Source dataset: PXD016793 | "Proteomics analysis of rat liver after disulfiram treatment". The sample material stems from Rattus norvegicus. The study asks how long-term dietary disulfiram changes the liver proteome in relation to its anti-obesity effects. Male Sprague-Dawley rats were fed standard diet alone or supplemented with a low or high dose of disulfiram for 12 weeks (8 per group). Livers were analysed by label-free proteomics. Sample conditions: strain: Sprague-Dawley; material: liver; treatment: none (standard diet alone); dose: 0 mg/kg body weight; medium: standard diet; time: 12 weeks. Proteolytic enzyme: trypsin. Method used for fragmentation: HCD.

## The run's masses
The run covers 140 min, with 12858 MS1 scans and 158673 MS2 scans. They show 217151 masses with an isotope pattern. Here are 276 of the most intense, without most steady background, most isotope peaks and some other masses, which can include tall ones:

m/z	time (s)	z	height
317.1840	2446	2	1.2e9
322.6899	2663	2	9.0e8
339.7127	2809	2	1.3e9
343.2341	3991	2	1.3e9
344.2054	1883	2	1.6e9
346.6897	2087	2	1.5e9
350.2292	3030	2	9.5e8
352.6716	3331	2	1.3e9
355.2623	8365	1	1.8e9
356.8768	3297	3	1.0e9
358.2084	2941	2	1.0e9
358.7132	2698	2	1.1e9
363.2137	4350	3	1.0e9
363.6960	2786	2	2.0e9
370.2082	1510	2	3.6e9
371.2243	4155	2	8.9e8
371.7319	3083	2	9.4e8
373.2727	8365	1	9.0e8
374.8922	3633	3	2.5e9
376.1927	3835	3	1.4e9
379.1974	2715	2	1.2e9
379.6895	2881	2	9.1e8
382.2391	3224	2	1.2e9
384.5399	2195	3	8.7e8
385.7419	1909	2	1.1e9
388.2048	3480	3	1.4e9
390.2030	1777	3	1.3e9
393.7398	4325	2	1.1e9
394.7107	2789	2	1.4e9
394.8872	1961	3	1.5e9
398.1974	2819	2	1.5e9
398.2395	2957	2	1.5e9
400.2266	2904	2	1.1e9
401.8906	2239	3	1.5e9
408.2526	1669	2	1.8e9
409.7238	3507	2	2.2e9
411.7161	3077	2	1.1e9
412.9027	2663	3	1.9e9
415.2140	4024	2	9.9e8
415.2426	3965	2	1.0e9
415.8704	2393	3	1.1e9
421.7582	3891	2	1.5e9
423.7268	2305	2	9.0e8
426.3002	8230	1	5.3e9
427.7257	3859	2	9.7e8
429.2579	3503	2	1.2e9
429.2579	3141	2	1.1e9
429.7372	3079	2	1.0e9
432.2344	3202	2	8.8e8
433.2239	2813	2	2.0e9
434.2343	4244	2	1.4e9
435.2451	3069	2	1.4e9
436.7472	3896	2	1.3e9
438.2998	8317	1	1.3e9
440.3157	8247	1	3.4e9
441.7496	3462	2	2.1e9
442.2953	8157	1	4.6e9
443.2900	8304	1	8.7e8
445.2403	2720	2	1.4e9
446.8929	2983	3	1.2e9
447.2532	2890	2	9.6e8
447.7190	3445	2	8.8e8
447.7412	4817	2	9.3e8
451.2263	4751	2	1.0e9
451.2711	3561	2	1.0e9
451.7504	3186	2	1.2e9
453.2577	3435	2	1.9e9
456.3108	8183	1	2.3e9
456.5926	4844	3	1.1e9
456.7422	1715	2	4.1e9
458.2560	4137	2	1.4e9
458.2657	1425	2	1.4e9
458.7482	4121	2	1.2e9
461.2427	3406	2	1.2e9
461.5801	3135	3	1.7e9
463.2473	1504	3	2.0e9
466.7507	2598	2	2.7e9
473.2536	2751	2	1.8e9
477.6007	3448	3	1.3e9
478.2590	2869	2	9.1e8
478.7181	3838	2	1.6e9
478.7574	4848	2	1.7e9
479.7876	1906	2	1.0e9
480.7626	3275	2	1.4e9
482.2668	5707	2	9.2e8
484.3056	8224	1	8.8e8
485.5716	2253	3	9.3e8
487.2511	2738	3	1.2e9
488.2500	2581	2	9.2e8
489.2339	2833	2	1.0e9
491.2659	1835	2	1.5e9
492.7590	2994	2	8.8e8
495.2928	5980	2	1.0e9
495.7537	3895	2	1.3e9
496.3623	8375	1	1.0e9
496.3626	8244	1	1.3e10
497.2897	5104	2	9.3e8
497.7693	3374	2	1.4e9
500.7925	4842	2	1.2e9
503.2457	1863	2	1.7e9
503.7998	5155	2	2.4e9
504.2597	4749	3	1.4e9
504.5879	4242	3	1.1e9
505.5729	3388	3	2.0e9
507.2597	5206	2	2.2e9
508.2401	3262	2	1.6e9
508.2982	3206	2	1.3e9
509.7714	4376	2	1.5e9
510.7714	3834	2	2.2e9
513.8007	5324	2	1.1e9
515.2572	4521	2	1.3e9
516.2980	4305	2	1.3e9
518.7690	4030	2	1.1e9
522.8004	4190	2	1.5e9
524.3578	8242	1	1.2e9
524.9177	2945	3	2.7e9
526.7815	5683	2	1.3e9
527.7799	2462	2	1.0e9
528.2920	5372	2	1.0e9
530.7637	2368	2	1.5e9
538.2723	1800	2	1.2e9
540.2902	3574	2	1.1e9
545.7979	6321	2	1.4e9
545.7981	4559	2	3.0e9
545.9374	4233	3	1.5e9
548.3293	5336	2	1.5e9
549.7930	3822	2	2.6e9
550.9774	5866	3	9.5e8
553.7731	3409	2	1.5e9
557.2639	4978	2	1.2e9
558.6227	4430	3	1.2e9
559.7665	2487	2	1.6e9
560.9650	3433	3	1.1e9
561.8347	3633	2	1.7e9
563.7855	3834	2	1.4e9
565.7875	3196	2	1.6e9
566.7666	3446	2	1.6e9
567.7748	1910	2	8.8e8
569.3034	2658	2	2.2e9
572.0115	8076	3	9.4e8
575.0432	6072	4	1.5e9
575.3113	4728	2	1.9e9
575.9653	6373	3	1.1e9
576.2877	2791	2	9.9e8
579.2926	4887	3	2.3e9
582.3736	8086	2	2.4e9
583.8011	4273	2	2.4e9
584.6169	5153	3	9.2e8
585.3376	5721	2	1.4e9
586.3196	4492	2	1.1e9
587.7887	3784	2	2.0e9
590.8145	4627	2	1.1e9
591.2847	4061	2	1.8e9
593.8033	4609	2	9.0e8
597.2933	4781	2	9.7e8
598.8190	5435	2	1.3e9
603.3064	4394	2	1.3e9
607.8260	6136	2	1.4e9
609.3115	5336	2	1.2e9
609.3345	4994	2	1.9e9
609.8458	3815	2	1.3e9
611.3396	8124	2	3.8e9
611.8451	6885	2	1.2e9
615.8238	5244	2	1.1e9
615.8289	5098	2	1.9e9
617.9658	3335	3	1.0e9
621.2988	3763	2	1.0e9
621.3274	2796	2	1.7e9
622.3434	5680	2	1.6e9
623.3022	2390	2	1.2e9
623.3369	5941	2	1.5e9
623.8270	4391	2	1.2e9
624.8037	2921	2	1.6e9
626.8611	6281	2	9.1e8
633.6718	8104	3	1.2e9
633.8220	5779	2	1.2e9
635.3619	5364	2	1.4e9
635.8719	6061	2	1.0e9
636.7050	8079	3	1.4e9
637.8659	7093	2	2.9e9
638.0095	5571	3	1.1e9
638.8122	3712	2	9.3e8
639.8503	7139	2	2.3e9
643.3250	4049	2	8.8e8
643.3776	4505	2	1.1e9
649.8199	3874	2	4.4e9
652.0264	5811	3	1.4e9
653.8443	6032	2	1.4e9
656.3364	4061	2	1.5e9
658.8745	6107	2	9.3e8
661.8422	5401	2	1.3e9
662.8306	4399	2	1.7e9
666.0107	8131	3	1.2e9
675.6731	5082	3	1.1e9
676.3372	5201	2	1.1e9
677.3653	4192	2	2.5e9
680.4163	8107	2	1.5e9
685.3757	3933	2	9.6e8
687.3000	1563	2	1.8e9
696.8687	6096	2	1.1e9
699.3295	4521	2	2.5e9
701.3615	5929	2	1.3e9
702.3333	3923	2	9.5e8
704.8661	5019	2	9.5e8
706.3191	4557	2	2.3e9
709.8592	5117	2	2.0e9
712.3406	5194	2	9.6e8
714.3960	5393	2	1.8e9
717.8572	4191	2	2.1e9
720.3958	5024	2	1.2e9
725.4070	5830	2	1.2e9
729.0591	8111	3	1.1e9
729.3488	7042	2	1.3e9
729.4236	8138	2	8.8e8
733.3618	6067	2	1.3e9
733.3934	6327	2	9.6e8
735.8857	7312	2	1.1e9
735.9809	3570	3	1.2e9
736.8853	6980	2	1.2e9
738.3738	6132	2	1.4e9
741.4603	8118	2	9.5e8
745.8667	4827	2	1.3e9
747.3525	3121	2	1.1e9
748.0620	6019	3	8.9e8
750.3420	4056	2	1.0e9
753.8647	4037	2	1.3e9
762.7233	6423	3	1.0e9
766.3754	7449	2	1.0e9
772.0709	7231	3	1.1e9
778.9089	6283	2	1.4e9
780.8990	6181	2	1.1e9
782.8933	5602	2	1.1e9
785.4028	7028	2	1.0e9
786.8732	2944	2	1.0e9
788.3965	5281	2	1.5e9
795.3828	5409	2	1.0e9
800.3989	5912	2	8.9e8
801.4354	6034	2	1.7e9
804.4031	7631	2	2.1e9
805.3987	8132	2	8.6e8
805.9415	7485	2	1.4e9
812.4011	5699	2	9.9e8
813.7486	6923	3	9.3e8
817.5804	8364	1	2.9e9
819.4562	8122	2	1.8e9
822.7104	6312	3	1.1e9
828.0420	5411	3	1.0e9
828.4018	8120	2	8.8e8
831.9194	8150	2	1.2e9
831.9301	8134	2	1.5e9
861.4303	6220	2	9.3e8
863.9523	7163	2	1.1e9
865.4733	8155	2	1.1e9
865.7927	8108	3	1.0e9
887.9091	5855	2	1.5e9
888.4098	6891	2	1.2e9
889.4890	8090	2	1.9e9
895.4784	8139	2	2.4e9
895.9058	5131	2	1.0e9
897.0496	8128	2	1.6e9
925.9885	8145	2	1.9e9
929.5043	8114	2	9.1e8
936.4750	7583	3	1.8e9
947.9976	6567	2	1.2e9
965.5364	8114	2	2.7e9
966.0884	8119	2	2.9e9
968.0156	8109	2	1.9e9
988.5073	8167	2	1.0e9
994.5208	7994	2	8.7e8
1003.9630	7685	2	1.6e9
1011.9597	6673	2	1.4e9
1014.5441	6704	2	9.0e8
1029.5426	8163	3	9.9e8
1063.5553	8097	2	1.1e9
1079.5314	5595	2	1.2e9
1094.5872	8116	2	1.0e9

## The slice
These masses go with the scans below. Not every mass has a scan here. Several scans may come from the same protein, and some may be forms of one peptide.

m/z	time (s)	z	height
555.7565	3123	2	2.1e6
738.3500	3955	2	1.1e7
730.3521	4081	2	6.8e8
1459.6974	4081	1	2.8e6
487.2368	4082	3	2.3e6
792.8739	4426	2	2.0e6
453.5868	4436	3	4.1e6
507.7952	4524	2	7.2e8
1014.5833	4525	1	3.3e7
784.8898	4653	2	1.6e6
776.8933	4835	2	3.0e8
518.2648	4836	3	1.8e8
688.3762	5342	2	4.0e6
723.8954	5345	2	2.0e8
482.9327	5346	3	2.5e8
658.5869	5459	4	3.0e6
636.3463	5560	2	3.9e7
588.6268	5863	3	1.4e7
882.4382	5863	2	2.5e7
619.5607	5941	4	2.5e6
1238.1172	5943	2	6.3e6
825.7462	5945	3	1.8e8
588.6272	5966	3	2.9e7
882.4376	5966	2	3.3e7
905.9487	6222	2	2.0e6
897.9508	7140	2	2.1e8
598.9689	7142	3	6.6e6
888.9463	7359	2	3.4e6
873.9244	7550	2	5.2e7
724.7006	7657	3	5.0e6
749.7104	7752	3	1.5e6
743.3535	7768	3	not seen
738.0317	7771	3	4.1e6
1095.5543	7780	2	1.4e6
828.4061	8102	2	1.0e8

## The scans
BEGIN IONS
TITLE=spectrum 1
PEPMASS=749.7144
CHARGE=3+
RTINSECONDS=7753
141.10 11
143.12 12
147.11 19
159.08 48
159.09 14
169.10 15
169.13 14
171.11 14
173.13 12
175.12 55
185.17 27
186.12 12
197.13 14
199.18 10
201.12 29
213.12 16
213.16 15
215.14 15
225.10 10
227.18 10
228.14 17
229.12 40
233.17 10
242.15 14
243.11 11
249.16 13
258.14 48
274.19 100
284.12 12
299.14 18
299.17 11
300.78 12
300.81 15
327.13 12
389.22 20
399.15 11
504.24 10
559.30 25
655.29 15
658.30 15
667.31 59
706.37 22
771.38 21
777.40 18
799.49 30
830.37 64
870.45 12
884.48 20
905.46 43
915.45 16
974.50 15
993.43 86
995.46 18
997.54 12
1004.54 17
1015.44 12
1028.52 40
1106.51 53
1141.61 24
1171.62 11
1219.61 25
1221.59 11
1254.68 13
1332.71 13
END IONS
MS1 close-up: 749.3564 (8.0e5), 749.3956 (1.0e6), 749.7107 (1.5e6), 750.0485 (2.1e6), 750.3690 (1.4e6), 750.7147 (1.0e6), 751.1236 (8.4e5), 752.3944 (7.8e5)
What each peak is: 143.12: internal AV-28; 159.08: b2; 171.11: internal AV; 175.12: y1; 185.17: internal VL-28; 199.18: internal LL-28; 213.16: internal VL; 227.18: internal LL; 258.14: b3; 274.19: y2; 299.14: internal YY-28; 327.13: internal YY; 389.22: y3; 504.24: y4; 667.31: y5; 830.37: y6; 915.45: b8; 993.43: y7; 1028.52: b9; 1106.51: y8; 1141.61: b10; 1219.61: y9; 1254.68: b11
Putative peptide: SAVLEDDK(cam)LLLYYYDDVR (55%); or SAVLE(cam)DDKLLLYYYDDVR (5%); or SAVLED(cam)DKLLLYYYDDVR (5%)
These differ only in where the modification sits.
Source protein: Long-chain-fatty-acid--CoA ligase 1 (Acsl1, P18163), if the peptide is right

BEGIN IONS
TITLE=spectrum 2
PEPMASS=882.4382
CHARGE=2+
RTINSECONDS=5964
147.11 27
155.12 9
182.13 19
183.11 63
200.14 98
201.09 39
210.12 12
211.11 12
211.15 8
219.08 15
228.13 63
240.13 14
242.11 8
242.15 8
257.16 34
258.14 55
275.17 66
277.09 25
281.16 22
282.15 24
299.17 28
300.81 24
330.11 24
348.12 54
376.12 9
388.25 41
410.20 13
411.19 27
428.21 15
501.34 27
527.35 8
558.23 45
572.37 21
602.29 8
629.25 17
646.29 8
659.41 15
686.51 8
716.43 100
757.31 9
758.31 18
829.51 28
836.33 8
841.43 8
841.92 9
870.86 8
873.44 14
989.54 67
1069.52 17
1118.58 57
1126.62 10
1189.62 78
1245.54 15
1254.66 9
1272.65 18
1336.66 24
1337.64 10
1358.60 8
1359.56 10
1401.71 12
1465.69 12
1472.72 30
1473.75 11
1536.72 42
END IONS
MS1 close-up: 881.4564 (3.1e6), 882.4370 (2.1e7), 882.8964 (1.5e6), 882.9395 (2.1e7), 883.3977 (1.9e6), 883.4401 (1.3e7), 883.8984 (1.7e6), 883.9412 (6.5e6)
What each peak is: 147.11: y1; 200.14: a2; 201.09: internal AE; 210.12: b2-18; 211.11: b2-17; 219.08: internal M(ox)A; 228.13: b2; 242.15: internal IQ; 257.16: y2-18; 258.14: y2-17; 275.17: y2; 277.09: internal EM(ox); 281.16: b3-18; 282.15: b3-17; 299.17: b3; 330.11: internal AEM(ox)-18; 348.12: internal AEM(ox); 388.25: y3; 410.20: b4-18; 411.19: b4-17; 428.21: b4; 501.34: y4; 558.23: b5-17; 572.37: y5; 629.25: b6-17; 646.29: b6; 659.41: y6; 716.43: y7; 757.31: b7-18; 758.31: b7-17; 829.51: y8; 873.44: precursor-18^2; 989.54: y9; 1118.58: y10; 1189.62: y11; 1336.66: y12; 1358.60: b13-18; 1401.71: y13-64; 1465.69: y13; 1536.72: y14
Putative peptide: QVAEM(ox)AEC(cam)IGSALIQK (99%)
Source protein: Long-chain-fatty-acid--CoA ligase 1 (Acsl1, P18163)

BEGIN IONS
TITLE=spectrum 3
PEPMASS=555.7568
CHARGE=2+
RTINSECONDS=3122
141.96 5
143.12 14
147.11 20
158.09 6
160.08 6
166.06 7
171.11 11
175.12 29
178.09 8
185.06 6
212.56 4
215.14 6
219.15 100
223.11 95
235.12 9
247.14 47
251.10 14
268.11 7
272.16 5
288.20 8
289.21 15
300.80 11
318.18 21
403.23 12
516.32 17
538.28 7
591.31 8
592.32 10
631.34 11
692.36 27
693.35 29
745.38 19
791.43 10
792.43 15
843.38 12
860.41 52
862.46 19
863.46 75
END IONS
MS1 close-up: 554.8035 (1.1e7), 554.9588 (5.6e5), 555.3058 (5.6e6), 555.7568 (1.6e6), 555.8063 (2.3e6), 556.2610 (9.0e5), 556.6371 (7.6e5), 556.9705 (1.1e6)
What each peak is: 158.09: y1-17; 175.12: y1; 223.11: a2; 251.10: b2; 403.23: y3; 516.32: y4; 631.34: y5; 745.38: y6; 843.38: y7-17; 860.41: y7
Putative peptide: SYDNDLVER (99%)
Source protein: Long-chain-fatty-acid--CoA ligase 1 (Acsl1, P18163)

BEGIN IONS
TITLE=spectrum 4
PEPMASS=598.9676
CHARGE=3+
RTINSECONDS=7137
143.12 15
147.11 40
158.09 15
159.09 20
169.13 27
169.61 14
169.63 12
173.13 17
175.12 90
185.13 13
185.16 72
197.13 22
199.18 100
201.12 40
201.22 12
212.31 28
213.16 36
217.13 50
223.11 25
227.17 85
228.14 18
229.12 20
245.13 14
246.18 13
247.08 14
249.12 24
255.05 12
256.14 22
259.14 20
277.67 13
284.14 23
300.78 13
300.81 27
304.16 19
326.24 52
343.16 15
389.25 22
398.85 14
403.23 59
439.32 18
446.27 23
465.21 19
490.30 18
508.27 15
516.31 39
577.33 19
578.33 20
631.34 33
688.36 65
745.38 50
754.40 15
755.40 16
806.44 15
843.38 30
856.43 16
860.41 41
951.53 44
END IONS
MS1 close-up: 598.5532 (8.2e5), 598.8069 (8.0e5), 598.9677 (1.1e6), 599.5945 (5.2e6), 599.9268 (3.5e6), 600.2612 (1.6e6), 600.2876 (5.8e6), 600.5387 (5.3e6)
Relative to scan 3, this peptide measures about 684.38 Da heavier. Shared peaks include that scan's y1, y3, y4, y5, y6 and y7.
What each peak is: 158.09: y1-17; 175.12: y1; 199.18: a2; 227.17: b2; 304.16: y2; 326.24: b3; 343.16: internal NDL; 403.23: y3; 439.32: b4; 516.31: y4; 631.34: y5; 745.38: y6; 754.40: b7-18; 843.38: y7-17; 860.41: y7
Putative peptide: IIVIMDSYDNDLVER (99%)
Source protein: Long-chain-fatty-acid--CoA ligase 1 (Acsl1, P18163)

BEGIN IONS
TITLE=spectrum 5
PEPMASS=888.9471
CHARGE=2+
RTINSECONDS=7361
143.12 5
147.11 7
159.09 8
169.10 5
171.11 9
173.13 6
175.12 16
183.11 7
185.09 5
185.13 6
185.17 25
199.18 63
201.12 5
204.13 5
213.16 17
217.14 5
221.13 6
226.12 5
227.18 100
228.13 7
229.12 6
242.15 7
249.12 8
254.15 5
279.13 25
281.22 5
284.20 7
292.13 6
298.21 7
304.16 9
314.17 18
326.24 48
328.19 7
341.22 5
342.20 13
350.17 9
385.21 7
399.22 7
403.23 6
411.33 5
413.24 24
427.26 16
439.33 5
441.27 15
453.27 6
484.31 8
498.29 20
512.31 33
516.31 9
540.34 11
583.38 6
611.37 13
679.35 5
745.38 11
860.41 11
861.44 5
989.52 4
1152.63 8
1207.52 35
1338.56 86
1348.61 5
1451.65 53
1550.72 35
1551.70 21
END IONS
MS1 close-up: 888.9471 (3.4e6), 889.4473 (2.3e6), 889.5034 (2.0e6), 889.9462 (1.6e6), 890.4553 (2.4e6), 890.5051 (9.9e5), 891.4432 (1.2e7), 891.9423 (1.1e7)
Relative to scan 4, the neutral mass is about 18.00 Da lighter. Recurring here: that scan's b3, b4, y1, y2, y3, y4, y6 and y7.
What each peak is: 175.12: y1; 185.17: internal IV-28; 199.18: a2; 201.12: internal DL-28; 213.16: internal IV; 227.18: b2; 229.12: internal DL; 304.16: y2; 326.24: b3; 328.19: internal DLV; 342.20: internal LVE; 403.23: y3; 411.33: a4; 439.33: b4; 516.31: y4; 745.38: y6; 860.41: y7; 1207.52: y10; 1338.56: y11; 1451.65: y12; 1550.72: y13
Putative peptide: IIVIMD(-h2o)SYDNDLVER (65%); or IIVIMDS(-h2o)YDNDLVER (20%)
These differ only in where the modification sits.
Source protein: Long-chain-fatty-acid--CoA ligase 1 (Acsl1, P18163)

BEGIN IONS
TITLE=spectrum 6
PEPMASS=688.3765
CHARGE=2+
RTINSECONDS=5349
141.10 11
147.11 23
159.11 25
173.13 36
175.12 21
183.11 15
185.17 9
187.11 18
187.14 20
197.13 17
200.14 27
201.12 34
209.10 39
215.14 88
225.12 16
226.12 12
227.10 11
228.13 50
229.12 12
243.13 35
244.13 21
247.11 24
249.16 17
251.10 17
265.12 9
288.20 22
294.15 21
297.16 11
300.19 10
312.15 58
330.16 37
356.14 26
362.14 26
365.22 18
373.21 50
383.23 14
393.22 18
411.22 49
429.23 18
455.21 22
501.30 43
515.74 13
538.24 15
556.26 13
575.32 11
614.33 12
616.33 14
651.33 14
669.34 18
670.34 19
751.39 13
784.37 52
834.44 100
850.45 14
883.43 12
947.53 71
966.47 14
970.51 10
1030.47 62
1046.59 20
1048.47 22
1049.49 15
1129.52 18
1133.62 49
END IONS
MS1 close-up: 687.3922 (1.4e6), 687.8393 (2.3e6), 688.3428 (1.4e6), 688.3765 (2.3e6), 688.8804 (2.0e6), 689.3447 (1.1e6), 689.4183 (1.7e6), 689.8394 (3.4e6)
What each peak is: 147.11: y1; 159.11: internal SV-28; 173.13: internal LS-28; 183.11: internal LS-18; 187.11: internal SV; 201.12: internal LS; 215.14: a2; 225.12: b2-18; 227.10: internal PE; 243.13: b2; 244.13: internal DK; 300.19: internal LSV; 312.15: b3-18; 330.16: b3; 373.21: y3; 411.22: b4-18; 429.23: b4; 501.30: y4; 616.33: y5; 670.34: y6-17; 834.44: y7; 1046.59: y9; 1133.62: y10
Putative peptide: ELSVIFADKPEK (99%)
Source protein: Long-chain-fatty-acid--CoA ligase 1 (Acsl1, P18163)

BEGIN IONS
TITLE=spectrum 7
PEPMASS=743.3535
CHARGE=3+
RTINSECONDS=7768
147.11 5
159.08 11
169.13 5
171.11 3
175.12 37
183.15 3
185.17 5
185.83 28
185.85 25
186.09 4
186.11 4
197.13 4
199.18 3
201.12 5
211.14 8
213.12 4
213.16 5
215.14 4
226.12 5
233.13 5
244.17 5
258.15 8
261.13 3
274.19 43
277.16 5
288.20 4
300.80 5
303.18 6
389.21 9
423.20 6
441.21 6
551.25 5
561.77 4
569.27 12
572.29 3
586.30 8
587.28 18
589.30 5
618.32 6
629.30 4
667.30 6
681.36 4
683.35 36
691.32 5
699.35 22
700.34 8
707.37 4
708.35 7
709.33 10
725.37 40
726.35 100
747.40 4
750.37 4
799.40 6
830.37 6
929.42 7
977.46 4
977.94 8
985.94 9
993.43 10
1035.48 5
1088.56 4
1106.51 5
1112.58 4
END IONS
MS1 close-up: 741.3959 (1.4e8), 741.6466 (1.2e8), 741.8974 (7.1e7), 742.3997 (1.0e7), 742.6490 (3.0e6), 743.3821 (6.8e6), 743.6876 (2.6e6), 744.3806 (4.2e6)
What each peak is: 159.08: b2; 175.12: y1; 186.11: y3-18^2; 258.15: b3; 274.19: y2; 389.21: y3; 561.77: b10^2; 618.32: b11^2; 667.30: y5; 691.32: b12-17^2; 830.37: y6; 929.42: y14^2; 977.94: b16^2; 985.94: y15^2; 993.43: y7; 1035.48: y16^2; 1106.51: y8
Putative peptide: SAVLEDDKLLLYYYDDVR with a calcium ion in place of two protons (+37.947 Da); the site is not settled (90%)
Source protein: Long-chain-fatty-acid--CoA ligase 1 (Acsl1, P18163)

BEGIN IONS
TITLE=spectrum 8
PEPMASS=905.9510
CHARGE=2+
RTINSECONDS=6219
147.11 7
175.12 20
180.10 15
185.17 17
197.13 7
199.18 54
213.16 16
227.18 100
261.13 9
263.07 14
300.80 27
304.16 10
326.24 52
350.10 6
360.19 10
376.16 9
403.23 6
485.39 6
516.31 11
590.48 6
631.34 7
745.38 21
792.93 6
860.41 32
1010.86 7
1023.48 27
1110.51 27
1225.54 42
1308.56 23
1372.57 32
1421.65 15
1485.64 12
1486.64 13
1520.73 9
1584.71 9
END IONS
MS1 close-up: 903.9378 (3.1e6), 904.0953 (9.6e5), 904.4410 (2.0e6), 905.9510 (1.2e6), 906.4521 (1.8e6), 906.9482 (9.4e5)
Compared with scan 4, the neutral mass is about 16.01 Da heavier. Recurring here: scan 4's b3, y1, y2, y3, y4, y5, y6 and y7.
What each peak is: 175.12: y1; 185.17: internal IV-28; 199.18: a2; 213.16: internal IV; 227.18: b2; 261.13: internal IM(ox); 263.07: internal M(ox)D; 304.16: y2; 326.24: b3; 350.10: internal M(ox)DS; 360.19: internal VIM(ox); 376.16: internal IM(ox)D; 403.23: y3; 516.31: y4; 631.34: y5; 745.38: y6; 860.41: y7; 1023.48: y8; 1110.51: y9; 1225.54: y10; 1372.57: y11; 1421.65: y12-64; 1485.64: y12; 1486.64: y12 M+1; 1520.73: y13-64; 1584.71: y13
Putative peptide: IIVIM(ox)DSYDNDLVER (99%)
Source protein: Long-chain-fatty-acid--CoA ligase 1 (Acsl1, P18163)

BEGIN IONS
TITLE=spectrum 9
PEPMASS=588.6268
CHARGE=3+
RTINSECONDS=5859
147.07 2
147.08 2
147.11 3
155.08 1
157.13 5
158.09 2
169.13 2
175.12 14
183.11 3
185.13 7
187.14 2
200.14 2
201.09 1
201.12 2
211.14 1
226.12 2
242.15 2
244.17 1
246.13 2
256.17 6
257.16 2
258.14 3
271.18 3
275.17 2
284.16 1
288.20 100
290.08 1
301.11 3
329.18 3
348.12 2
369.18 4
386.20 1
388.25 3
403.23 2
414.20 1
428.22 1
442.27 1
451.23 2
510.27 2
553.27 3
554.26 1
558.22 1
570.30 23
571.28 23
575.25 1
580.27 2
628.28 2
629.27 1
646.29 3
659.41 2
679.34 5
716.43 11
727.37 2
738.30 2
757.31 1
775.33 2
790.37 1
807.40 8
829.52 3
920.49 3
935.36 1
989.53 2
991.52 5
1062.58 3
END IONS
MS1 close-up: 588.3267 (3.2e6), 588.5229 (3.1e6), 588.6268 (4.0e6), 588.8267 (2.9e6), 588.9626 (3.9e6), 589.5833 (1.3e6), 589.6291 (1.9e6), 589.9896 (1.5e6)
Same neutral mass as scan 2, in a different charge state, but 2 min earlier. The peaks in common include scan 2's b6, y1, y2, y3, y6, y7, y8 and y9.
What each peak is: 147.11: y1; 200.14: a2; 257.16: y2-18; 258.14: y2-17; 271.18: a3; 275.17: y2; 388.25: y3; 428.22: b4; 558.22: b5-17; 575.25: b5; 628.28: b6-18; 629.27: b6-17; 646.29: b6; 659.41: y6; 716.43: y7; 757.31: b7-18; 775.33: b7; 829.52: y8; 935.36: b8; 989.53: y9
Putative peptide: QVAEM(ox)AEC(cam)IGSALIQK (99%)
Source protein: Long-chain-fatty-acid--CoA ligase 1 (Acsl1, P18163)
Apparently also in the isolation window: LAALQVEFER (2+, m/z 588.33): 175.12: y1; 185.13: b2; 256.17: b3; 451.23: y3; 580.27: y4; 679.34: y5; 807.40: y6; 920.49: y7; 991.52: y8

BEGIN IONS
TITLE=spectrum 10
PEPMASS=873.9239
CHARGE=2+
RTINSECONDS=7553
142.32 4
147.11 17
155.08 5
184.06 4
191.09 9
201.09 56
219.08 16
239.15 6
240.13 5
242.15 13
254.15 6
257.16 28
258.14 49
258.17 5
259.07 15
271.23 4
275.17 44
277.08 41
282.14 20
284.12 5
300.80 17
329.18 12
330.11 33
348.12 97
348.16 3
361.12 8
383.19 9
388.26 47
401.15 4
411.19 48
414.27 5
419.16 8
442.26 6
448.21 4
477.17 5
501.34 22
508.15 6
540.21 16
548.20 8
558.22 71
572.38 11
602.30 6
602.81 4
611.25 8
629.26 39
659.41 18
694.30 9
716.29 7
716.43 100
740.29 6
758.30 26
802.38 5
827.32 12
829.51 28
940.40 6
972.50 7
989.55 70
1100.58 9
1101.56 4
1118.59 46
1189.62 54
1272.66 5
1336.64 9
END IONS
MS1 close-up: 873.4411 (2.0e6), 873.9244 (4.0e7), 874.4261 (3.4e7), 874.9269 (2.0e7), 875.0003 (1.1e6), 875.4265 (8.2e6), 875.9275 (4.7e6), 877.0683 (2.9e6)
Compared with scan 9, the neutral mass is about 17.03 Da lighter. The peaks in common include that scan's y1, y2, y3, y6, y7, y8 and y9. Shifted by that mass: that scan's b4 to 411.19, b5 to 558.22, b6 to 629.26, b7 to 758.30.
What each peak is: 147.11: y1; 191.09: internal M(ox)A-28; 201.09: internal AE; 219.08: internal M(ox)A; 242.15: internal IQ; 254.15: a3; 257.16: y2-18; 258.14: y2-17; 259.07: internal EM(ox)-18; 275.17: y2; 277.08: internal EM(ox); 282.14: b3; 329.18: internal IGSA; 330.11: internal AEM(ox)-18; 348.12: internal AEM(ox); 361.12: internal AEC(cam); 383.19: a4; 388.26: y3; 411.19: b4; 419.16: internal AEM(ox)A; 477.17: internal EM(ox)AE; 501.34: y4; 540.21: b5-18; 558.22: b5; 572.38: y5; 611.25: b6-18; 629.26: b6; 659.41: y6; 694.30: b7-64; 716.43: y7; 740.29: b7-18; 758.30: b7; 829.51: y8; 989.55: y9; 1100.58: y10-18; 1101.56: y10-17; 1118.59: y10; 1189.62: y11; 1272.66: y12-64
Putative peptide: (pyro)-QVAEM(ox)AEC(cam)IGSALIQK (99%)
Source protein: Long-chain-fatty-acid--CoA ligase 1 (Acsl1, P18163)

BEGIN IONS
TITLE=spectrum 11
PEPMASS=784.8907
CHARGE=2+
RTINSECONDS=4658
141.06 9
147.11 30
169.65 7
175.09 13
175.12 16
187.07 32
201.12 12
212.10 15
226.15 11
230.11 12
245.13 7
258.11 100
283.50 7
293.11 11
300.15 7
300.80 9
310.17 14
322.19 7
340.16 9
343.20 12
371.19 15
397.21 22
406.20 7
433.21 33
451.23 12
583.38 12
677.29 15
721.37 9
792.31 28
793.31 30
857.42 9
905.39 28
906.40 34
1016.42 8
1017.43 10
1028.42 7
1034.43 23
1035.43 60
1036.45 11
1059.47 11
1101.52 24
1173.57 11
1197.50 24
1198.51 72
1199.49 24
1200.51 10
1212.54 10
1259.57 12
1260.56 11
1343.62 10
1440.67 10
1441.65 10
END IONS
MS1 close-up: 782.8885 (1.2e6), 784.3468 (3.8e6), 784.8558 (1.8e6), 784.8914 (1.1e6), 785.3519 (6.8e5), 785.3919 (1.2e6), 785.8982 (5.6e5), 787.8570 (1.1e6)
What each peak is: 147.11: y1; 226.15: b2; 310.17: y2; 322.19: b3-18; 397.21: y3; 451.23: b4-17; 857.42: b7; 1059.47: b8; 1101.52: y8; 1212.54: y9-17; 1343.62: y10; 1440.67: y11
Putative peptide: KPNQPYEW(ox)ISYK (75%)
Source protein: Long-chain-fatty-acid--CoA ligase 1 (Acsl1, P18163), if the peptide is right

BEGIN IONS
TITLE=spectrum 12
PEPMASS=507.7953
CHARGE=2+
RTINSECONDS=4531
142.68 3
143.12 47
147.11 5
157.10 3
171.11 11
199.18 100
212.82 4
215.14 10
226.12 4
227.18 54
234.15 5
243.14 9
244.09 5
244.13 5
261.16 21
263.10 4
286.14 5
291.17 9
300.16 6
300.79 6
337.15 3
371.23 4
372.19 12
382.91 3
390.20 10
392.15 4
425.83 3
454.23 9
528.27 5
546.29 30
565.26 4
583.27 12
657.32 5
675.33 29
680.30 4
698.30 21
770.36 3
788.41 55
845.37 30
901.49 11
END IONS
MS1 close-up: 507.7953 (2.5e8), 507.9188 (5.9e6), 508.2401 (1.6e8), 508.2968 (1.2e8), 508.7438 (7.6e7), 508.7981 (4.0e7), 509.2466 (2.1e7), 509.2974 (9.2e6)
What each peak is: 147.11: y1; 157.10: internal GV; 199.18: a2; 215.14: internal LE-28; 227.18: b2; 243.14: internal LE; 244.09: internal EN; 244.13: y2-17; 261.16: y2; 286.14: internal EGV; 300.16: internal LEG; 372.19: y3-18; 390.20: y3; 546.29: y5; 657.32: y6-18; 675.33: y6; 788.41: y7; 901.49: y8
Putative peptide: LLLEGVENK (98%)
Source protein: Long-chain-fatty-acid--CoA ligase 1 (Acsl1, P18163)

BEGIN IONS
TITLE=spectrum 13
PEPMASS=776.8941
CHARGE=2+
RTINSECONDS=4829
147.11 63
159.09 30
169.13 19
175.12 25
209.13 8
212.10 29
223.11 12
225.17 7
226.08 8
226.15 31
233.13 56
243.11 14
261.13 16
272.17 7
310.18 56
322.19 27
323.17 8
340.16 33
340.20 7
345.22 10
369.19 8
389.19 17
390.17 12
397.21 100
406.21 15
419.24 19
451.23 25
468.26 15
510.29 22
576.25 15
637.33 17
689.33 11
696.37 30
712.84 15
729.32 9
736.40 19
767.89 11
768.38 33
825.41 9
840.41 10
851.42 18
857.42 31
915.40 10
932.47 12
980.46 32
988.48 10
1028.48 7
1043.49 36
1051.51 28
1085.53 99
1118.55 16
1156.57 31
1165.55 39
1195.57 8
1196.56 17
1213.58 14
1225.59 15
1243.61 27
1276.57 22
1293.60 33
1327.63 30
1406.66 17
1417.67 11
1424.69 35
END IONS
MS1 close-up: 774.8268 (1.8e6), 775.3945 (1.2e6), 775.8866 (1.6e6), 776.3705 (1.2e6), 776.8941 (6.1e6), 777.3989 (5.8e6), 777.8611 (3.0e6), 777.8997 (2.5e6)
What each peak is: 147.11: y1; 159.09: immonium W; 209.13: b2-17; 212.10: internal PN; 226.15: b2; 243.11: internal NQ; 310.18: y2; 322.19: b3-18; 323.17: b3-17; 340.16: internal PNQ; 340.20: b3; 390.17: internal PYE; 397.21: y3; 451.23: b4-17; 468.26: b4; 510.29: y4; 576.25: internal PYEW; 689.33: internal PYEWI; 696.37: y5; 712.84: y11^2; 729.32: internal PNQPYE; 767.89: precursor-18^2; 768.38: precursor-17^2; 825.41: y6; 857.42: b7; 988.48: y7; 1043.49: b8; 1085.53: y8; 1156.57: b9; 1195.57: y9-18; 1196.56: y9-17; 1213.58: y9; 1225.59: b10-18; 1243.61: b10; 1327.63: y10; 1406.66: b11; 1424.69: y11
Putative peptide: KPNQPYEWISYK (99%)
Source protein: Long-chain-fatty-acid--CoA ligase 1 (Acsl1, P18163)
Apparently also in the isolation window: M(ox)IQNAEDVYEAVR (2+, m/z 777.37): 175.12: y1; 261.13: b2; 345.22: y3; 389.19: b3; 637.33: y5; 736.40: y6; 980.46: y8; 1051.51: y9; 1165.55: y10; 1293.60: y11

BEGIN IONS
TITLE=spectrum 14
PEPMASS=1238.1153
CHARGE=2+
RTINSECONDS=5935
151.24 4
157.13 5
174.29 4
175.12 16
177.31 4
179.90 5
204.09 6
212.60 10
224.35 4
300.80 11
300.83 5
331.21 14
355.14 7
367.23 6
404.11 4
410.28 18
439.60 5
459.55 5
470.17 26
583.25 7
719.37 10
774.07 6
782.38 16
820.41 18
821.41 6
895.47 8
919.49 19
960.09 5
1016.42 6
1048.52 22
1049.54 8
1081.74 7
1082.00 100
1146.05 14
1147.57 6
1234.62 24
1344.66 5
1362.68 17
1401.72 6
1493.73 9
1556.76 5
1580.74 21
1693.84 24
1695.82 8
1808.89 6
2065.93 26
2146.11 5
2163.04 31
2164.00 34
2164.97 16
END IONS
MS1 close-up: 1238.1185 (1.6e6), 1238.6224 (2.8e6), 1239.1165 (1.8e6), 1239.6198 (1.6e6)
What each peak is: 157.13: a2; 175.12: y1; 331.21: y3; 355.14: internal PPC(cam); 410.28: b4; 470.17: internal PPC(cam)D; 583.25: internal PPC(cam)DL; 719.37: y7; 782.38: b7; 820.41: y8; 895.47: b8; 919.49: y9; 1048.52: y10; 1082.00: y20^2; 1146.05: y21^2; 1147.57: y11; 1234.62: y12; 1344.66: y13-18; 1362.68: y13; 1493.73: y14; 1556.76: b14; 1580.74: y15; 1693.84: y16; 1808.89: y17; 2065.93: y19; 2163.04: y20
Putative peptide: ALKPPC(cam)DLSMQSVEVTGTTEGVR (99%)
Source protein: Long-chain-fatty-acid--CoA ligase 1 (Acsl1, P18163)

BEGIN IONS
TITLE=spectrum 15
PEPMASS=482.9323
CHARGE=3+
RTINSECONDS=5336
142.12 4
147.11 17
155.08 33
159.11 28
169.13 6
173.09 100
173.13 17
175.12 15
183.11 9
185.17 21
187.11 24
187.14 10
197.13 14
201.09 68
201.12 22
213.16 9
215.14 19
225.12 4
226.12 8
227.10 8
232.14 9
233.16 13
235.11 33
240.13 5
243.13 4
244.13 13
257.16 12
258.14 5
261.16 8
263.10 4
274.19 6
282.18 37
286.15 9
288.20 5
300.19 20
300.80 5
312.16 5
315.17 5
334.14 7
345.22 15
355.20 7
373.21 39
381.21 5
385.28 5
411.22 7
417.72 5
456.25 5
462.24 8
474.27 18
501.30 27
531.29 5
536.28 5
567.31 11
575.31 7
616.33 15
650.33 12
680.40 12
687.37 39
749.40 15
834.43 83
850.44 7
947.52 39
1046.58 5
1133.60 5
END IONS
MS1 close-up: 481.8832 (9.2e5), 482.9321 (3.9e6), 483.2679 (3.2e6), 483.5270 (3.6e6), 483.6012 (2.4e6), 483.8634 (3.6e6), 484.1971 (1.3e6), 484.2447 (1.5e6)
Compared with scan 6, the neutral mass is about 71.04 Da heavier. Shared peaks include that scan's y1, y3, y4, y5, y7 and y9.
What each peak is: 147.11: y1; 173.09: a2; 173.13: internal LS-28; 183.11: internal LS-18; 185.17: internal VI-28; 187.11: y3^2; 201.09: b2; 201.12: internal LS; 213.16: internal VI; 215.14: internal EL-28; 225.12: internal EL-18; 227.10: internal PE; 233.16: internal IF-28; 243.13: internal EL; 244.13: internal DK; 258.14: y2-18; 261.16: internal IF; 282.18: internal LSV-18; 300.19: internal LSV; 315.17: internal ADK; 334.14: internal FAD; 355.20: y3-18; 373.21: y3; 417.72: y7^2; 462.24: internal FADK; 474.27: y8^2; 501.30: y4; 567.31: y10^2; 616.33: y5; 687.37: y6; 834.43: y7; 947.52: y8; 1046.58: y9
Putative peptide: AELSVIFADKPEK (99%)
Source protein: Long-chain-fatty-acid--CoA ligase 1 (Acsl1, P18163)

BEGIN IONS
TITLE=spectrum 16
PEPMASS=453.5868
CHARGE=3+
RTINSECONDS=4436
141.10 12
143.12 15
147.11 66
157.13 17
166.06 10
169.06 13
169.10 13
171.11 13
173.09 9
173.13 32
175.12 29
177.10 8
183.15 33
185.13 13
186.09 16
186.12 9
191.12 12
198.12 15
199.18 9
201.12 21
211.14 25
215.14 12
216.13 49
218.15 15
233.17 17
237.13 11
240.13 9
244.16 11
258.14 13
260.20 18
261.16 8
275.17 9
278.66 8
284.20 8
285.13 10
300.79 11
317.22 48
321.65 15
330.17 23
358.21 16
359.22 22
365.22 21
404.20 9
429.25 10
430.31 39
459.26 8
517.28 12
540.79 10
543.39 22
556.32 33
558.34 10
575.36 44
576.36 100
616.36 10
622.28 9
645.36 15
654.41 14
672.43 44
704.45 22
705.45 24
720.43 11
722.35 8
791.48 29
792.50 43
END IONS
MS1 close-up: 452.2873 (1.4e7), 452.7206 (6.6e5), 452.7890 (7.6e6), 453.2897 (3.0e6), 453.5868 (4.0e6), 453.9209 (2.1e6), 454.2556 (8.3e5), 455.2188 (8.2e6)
What each peak is: 147.11: y1; 169.06: b2-17; 177.10: b3-18^2; 186.09: b2; 260.20: y2; 284.20: internal IIG; 317.22: y3; 430.31: y4; 543.39: y5; 654.41: y6-18; 672.43: y6
Putative peptide: GQK(cam)C(cam)GVEIIGLK (70%)
Source protein: Long-chain-fatty-acid--CoA ligase 1 (Acsl1, P18163), if the peptide is right

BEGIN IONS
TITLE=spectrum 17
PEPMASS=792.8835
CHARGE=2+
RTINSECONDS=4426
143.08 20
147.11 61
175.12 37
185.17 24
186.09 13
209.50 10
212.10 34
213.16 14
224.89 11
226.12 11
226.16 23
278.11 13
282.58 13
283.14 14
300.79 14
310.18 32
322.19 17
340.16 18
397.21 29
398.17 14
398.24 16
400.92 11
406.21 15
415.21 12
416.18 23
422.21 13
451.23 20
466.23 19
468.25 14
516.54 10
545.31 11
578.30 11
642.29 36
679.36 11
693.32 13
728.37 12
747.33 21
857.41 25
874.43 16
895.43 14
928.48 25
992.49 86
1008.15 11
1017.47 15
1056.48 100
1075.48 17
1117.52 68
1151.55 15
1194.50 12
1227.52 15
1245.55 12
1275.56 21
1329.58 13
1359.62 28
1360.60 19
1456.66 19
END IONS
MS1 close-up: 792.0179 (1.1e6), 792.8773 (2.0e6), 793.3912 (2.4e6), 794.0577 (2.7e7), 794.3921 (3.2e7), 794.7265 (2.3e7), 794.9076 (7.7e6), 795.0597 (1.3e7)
Relative to scan 13, this peptide measures about 31.98 Da heavier. Shared peaks include scan 13's b2, b4, b7, y1, y2 and y3. Shifted by that mass: that scan's b8 to 1075.48, y8 to 1117.52, y10 to 1359.62, y11 to 1456.66.
What each peak is: 147.11: y1; 226.16: b2; 310.18: y2; 322.19: b3-18; 340.16: internal PNQ; 397.21: y3; 451.23: b4-17; 468.25: b4; 728.37: b6; 857.41: b7; 1075.48: b8; 1117.52: y8; 1359.62: y10; 1456.66: y11
Putative peptide: KPNQPYEW(diox)ISYK (90%)
Source protein: Long-chain-fatty-acid--CoA ligase 1 (Acsl1, P18163)

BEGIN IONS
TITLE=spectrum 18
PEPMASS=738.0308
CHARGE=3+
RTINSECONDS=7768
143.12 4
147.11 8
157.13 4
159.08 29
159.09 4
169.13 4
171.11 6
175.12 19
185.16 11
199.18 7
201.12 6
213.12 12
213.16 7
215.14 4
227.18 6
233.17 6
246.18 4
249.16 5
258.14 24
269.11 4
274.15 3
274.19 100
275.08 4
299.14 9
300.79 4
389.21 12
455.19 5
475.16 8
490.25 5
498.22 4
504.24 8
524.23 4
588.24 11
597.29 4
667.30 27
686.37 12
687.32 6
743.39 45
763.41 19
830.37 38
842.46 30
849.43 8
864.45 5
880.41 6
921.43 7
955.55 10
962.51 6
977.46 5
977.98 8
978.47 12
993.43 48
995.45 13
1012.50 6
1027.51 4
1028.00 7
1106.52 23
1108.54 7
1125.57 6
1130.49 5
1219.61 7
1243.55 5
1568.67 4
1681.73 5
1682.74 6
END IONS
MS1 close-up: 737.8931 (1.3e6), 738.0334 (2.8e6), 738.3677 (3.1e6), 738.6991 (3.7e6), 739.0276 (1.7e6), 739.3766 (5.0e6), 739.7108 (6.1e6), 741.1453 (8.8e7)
Compared with scan 7, the neutral mass is about 15.97 Da lighter. Recurring here: scan 7's b3, y1, y2, y3, y5, y6, y7 and y8. Shifted by that mass, divided by the ion's charge: scan 7's y14^2 to 921.43, y15^2 to 977.98, y16^2 to 1027.51.
What each peak is: 143.12: internal AV-28; 159.08: b2; 171.11: internal AV; 175.12: y1; 185.16: internal VL-28; 199.18: internal LL-28; 213.16: internal VL; 227.18: internal LL; 258.14: b3; 274.19: y2; 389.21: y3; 504.24: y4; 667.30: y5; 830.37: y6; 880.41: b8; 921.43: y14^2; 977.98: y15^2; 978.47: y15^2 M+1; 993.43: y7; 1027.51: y16^2; 1106.52: y8
Putative peptide: SAVLEDDKLLLYYYDDVR and a sodium ion in place of a proton (+21.982 Da), position not fixed by the fragments (90%)
Source protein: Long-chain-fatty-acid--CoA ligase 1 (Acsl1, P18163)

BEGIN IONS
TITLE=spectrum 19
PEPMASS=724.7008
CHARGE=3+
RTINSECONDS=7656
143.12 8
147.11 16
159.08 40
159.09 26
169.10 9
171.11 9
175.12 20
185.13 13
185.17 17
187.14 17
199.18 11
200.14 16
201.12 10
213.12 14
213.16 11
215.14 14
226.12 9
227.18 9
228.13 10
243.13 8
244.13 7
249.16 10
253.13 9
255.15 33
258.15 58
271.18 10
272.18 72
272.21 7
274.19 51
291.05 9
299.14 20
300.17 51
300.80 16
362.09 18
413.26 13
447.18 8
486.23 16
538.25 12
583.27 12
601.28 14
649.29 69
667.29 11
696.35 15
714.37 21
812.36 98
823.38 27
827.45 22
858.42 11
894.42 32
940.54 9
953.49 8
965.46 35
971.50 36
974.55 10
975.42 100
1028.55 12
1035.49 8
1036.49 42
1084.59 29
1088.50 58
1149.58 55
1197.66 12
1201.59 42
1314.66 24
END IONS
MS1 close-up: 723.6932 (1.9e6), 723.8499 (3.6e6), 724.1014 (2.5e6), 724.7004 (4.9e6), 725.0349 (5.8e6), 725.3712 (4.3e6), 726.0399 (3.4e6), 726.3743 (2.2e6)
What each peak is: 143.12: internal AV-28; 159.08: b2; 171.11: internal AV; 175.12: y1; 185.17: internal VL-28; 199.18: internal LL-28; 213.16: internal VL; 215.14: internal LE-28; 227.18: internal LL; 243.13: internal LE; 258.15: b3; 274.19: y2; 486.23: y4; 649.29: y5; 812.36: y6; 858.42: b8; 953.49: b9-18; 971.50: b9; 975.42: y7; 1084.59: b10; 1088.50: y8; 1197.66: b11; 1201.59: y9; 1314.66: y10
Putative peptide: SAVLEDDKLLLYYYD(-h2o)DVR (45%); or SAVLEDDKLLLYYYDD(-h2o)VR (45%)
These differ only in where the modification sits.
Source protein: Long-chain-fatty-acid--CoA ligase 1 (Acsl1, P18163)

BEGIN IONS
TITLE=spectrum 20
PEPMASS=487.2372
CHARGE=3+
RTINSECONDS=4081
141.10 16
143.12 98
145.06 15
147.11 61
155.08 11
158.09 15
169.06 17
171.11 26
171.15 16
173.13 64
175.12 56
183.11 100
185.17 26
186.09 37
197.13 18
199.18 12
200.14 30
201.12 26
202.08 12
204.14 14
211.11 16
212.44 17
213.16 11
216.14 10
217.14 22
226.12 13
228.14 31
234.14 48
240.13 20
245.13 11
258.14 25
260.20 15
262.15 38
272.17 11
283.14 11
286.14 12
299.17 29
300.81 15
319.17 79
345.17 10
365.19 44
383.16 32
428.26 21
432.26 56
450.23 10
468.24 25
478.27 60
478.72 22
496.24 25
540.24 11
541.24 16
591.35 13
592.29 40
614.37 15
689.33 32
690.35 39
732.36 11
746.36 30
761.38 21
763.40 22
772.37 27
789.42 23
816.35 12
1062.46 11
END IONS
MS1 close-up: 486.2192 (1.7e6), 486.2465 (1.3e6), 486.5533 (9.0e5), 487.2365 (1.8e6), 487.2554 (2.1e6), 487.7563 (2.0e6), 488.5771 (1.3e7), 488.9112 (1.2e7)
What each peak is: 143.12: a2; 158.09: y1-17; 171.11: b2; 175.12: y1; 240.13: internal LGS-18; 258.14: internal LGS; 262.15: y2; 299.17: b3; 319.17: y3; 345.17: y6^2; 432.26: y4; 468.24: b5-17; 592.29: y5; 746.36: y7; 1062.46: y10
Putative peptide: GIQVSNDGPC(cam)LGSR (99%)
Source protein: Long-chain-fatty-acid--CoA ligase 1 (Acsl1, P18163)

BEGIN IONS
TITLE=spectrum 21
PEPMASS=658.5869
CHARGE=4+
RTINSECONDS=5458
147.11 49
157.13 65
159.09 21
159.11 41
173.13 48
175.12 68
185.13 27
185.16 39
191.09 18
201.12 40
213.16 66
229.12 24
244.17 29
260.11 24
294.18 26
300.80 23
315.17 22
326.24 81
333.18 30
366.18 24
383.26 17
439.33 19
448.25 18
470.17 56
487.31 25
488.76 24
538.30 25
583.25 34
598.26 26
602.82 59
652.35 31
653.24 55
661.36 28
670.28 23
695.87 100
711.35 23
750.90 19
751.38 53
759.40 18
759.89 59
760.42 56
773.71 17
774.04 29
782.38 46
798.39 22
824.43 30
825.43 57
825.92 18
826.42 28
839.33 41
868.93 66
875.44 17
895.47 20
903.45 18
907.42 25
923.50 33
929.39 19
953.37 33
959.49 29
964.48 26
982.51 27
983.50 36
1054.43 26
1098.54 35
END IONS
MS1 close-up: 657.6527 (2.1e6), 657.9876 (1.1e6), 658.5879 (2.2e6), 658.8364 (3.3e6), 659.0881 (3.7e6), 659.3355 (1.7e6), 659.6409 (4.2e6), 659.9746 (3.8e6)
Compared with scan 14, the neutral mass is about 156.10 Da heavier. Shared peaks include scan 14's b7, b8 and y1. Moved by the same mass: scan 14's y3 to 487.31 (y4 here).
What each peak is: 157.13: a2; 175.12: y1; 185.13: b2; 315.17: internal QSV; 470.17: internal PPC(cam)D; 487.31: y4; 488.76: y9^2; 538.30: y10^2; 583.25: internal PPC(cam)DL; 602.82: y11^2; 652.35: y12^2; 670.28: internal PPC(cam)DLS; 695.87: y13^2; 750.90: y14-18^2; 751.38: y14-17^2; 759.89: y14^2; 773.71: y21^3; 774.04: y21^3 M+1; 782.38: b7; 825.43: y15^2; 868.93: y16^2; 895.47: b8; 959.49: y9-17; 964.48: b9-18; 982.51: b9
Putative peptide: ALKPPC(cam)DLSMQSVEVTGTTEGVRR (99%)
Source protein: Long-chain-fatty-acid--CoA ligase 1 (Acsl1, P18163)

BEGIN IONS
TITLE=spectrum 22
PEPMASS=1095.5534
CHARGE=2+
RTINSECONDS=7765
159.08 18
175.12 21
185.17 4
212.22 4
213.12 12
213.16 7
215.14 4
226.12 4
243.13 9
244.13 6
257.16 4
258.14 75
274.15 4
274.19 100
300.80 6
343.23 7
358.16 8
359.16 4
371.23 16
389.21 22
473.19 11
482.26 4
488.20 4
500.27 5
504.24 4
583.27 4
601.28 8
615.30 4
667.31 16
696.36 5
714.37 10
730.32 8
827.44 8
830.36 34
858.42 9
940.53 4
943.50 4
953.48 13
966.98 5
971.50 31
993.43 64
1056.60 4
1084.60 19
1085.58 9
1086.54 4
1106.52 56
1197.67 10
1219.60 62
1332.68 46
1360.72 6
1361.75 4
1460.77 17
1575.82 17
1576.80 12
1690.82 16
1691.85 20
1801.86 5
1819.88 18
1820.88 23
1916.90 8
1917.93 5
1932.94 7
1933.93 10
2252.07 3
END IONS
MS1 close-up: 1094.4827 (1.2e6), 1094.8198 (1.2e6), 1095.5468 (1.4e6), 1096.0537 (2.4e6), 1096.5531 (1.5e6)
Relative to scan 18, the neutral mass is about 21.98 Da lighter. Recurring here: that scan's y1, y2, y3, y4, y5, y6, y7 and y8. Moved by the same mass, divided by the ion's charge: scan 18's b8 to 858.42, y15^2 to 966.98.
What each peak is: 159.08: b2; 175.12: y1; 185.17: internal VL-28; 213.16: internal VL; 215.14: internal LE-28; 243.13: internal LE; 244.13: internal DK; 257.16: y2-17; 258.14: b3; 274.19: y2; 343.23: a4; 358.16: internal LED; 359.16: internal DDK; 371.23: b4; 389.21: y3; 473.19: internal LEDD; 482.26: b5-18; 488.20: internal EDDK; 500.27: b5; 504.24: y4; 615.30: b6; 667.31: y5; 730.32: b7; 830.36: y6; 858.42: b8; 943.50: a9; 953.48: b9-18; 966.98: y15^2; 971.50: b9; 993.43: y7; 1056.60: a10; 1084.60: b10; 1086.54: precursor-18^2; 1106.52: y8; 1197.67: b11; 1219.60: y9; 1332.68: y10; 1360.72: b12; 1460.77: y11; 1575.82: y12; 1690.82: y13; 1801.86: b15; 1819.88: y14; 1820.88: y14 M+1; 1916.90: b16; 1932.94: y15
Putative peptide: SAVLEDDKLLLYYYDDVR (99%)
Source protein: Long-chain-fatty-acid--CoA ligase 1 (Acsl1, P18163)

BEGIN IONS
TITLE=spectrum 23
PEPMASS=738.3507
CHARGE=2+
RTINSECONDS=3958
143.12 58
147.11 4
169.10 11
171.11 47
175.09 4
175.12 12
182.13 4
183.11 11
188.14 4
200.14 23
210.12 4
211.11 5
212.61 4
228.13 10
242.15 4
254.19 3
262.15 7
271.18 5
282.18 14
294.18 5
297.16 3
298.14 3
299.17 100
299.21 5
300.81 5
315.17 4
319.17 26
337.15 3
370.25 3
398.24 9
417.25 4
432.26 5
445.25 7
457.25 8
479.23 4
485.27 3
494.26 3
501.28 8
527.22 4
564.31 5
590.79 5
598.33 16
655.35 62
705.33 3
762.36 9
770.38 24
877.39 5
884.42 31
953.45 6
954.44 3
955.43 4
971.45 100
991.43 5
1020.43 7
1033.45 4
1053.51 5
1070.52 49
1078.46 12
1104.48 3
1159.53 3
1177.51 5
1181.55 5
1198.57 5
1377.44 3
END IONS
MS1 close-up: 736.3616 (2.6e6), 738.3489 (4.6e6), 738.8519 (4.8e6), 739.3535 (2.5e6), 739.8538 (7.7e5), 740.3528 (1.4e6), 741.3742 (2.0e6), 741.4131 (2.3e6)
Against scan 20, the neutral mass is about 16.00 Da heavier. Shared peaks include scan 20's b2, b3, y1, y2, y3 and y4. Moved by the same mass: that scan's y7 to 762.36, y10 to 1078.46.
What each peak is: 143.12: a2; 171.11: b2; 175.12: y1; 200.14: internal QV-28; 228.13: internal QV; 242.15: internal IQ; 262.15: y2; 271.18: a3; 297.16: internal QVS-18; 299.17: b3; 315.17: internal QVS; 319.17: y3; 370.25: a4; 398.24: b4; 432.26: y4; 485.27: b5; 705.33: y6; 762.36: y7; 877.39: y8; 884.42: b9; 991.43: y9; 1078.46: y10; 1159.53: y11-18; 1177.51: y11
Putative peptide: GIQVSNDGP(ox)C(cam)LGSR (90%)
Source protein: Long-chain-fatty-acid--CoA ligase 1 (Acsl1, P18163)

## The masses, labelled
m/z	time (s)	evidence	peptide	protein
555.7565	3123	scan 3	SYDNDLVER	Acsl1
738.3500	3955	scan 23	GIQVSNDGP(ox)C(cam)LGSR	Acsl1
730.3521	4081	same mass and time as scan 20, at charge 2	GIQVSNDGPC(cam)LGSR	Acsl1
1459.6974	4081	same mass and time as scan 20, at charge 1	GIQVSNDGPC(cam)LGSR	Acsl1
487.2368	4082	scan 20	GIQVSNDGPC(cam)LGSR	Acsl1
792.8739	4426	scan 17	KPNQPYEW(diox)ISYK	Acsl1
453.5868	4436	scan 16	GQK(cam)C(cam)GVEIIGLK (uncertain)	Acsl1, if the peptide is right
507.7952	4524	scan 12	LLLEGVENK	Acsl1
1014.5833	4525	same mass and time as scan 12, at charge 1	LLLEGVENK	Acsl1
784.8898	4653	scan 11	KPNQPYEW(ox)ISYK (uncertain)	Acsl1, if the peptide is right
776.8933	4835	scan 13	KPNQPYEWISYK	Acsl1
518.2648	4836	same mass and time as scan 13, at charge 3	KPNQPYEWISYK	Acsl1
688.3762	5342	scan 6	ELSVIFADKPEK	Acsl1
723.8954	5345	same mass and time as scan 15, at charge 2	AELSVIFADKPEK	Acsl1
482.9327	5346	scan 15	AELSVIFADKPEK	Acsl1
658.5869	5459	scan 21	ALKPPC(cam)DLSMQSVEVTGTTEGVRR	Acsl1
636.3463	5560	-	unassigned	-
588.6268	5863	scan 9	QVAEM(ox)AEC(cam)IGSALIQK	Acsl1
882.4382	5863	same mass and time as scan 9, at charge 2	QVAEM(ox)AEC(cam)IGSALIQK	Acsl1
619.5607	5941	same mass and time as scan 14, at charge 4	ALKPPC(cam)DLSMQSVEVTGTTEGVR	Acsl1
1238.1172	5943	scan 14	ALKPPC(cam)DLSMQSVEVTGTTEGVR	Acsl1
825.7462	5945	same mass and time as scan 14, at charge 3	ALKPPC(cam)DLSMQSVEVTGTTEGVR	Acsl1
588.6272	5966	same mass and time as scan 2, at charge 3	QVAEM(ox)AEC(cam)IGSALIQK	Acsl1
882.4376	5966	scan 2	QVAEM(ox)AEC(cam)IGSALIQK	Acsl1
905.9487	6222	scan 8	IIVIM(ox)DSYDNDLVER	Acsl1
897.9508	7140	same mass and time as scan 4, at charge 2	IIVIMDSYDNDLVER	Acsl1
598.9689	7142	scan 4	IIVIMDSYDNDLVER	Acsl1
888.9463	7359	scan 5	IIVIMD(-h2o)SYDNDLVER (site uncertain)	Acsl1
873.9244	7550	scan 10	(pyro)-QVAEM(ox)AEC(cam)IGSALIQK	Acsl1
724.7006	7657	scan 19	SAVLEDDKLLLYYYD(-h2o)DVR (site uncertain)	Acsl1
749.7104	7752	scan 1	SAVLEDDK(cam)LLLYYYDDVR (uncertain)	Acsl1, if the peptide is right
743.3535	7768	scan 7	SAVLEDDKLLLYYYDDVR with a calcium ion in place of two protons (+37.947 Da) (unlocalised)	Acsl1
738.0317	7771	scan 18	SAVLEDDKLLLYYYDDVR plus a sodium ion in place of a proton (+21.982 Da), site not determined	Acsl1
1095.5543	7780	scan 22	SAVLEDDKLLLYYYDDVR	Acsl1
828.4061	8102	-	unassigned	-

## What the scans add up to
- Scans 2, 3, 4, 5, 6, 7, 8, 9, 10, 12, 13, 14, 15, 17, 18, 19, 20, 21, 22 and 23: 11 peptides of Long-chain-fatty-acid--CoA ligase 1 (Acsl1, P18163). These scans cover residues 50-91, 100-141, 194-206, 209-217 and 224-238 of its 699 residues. Scans 1, 11 and 16 may belong here too.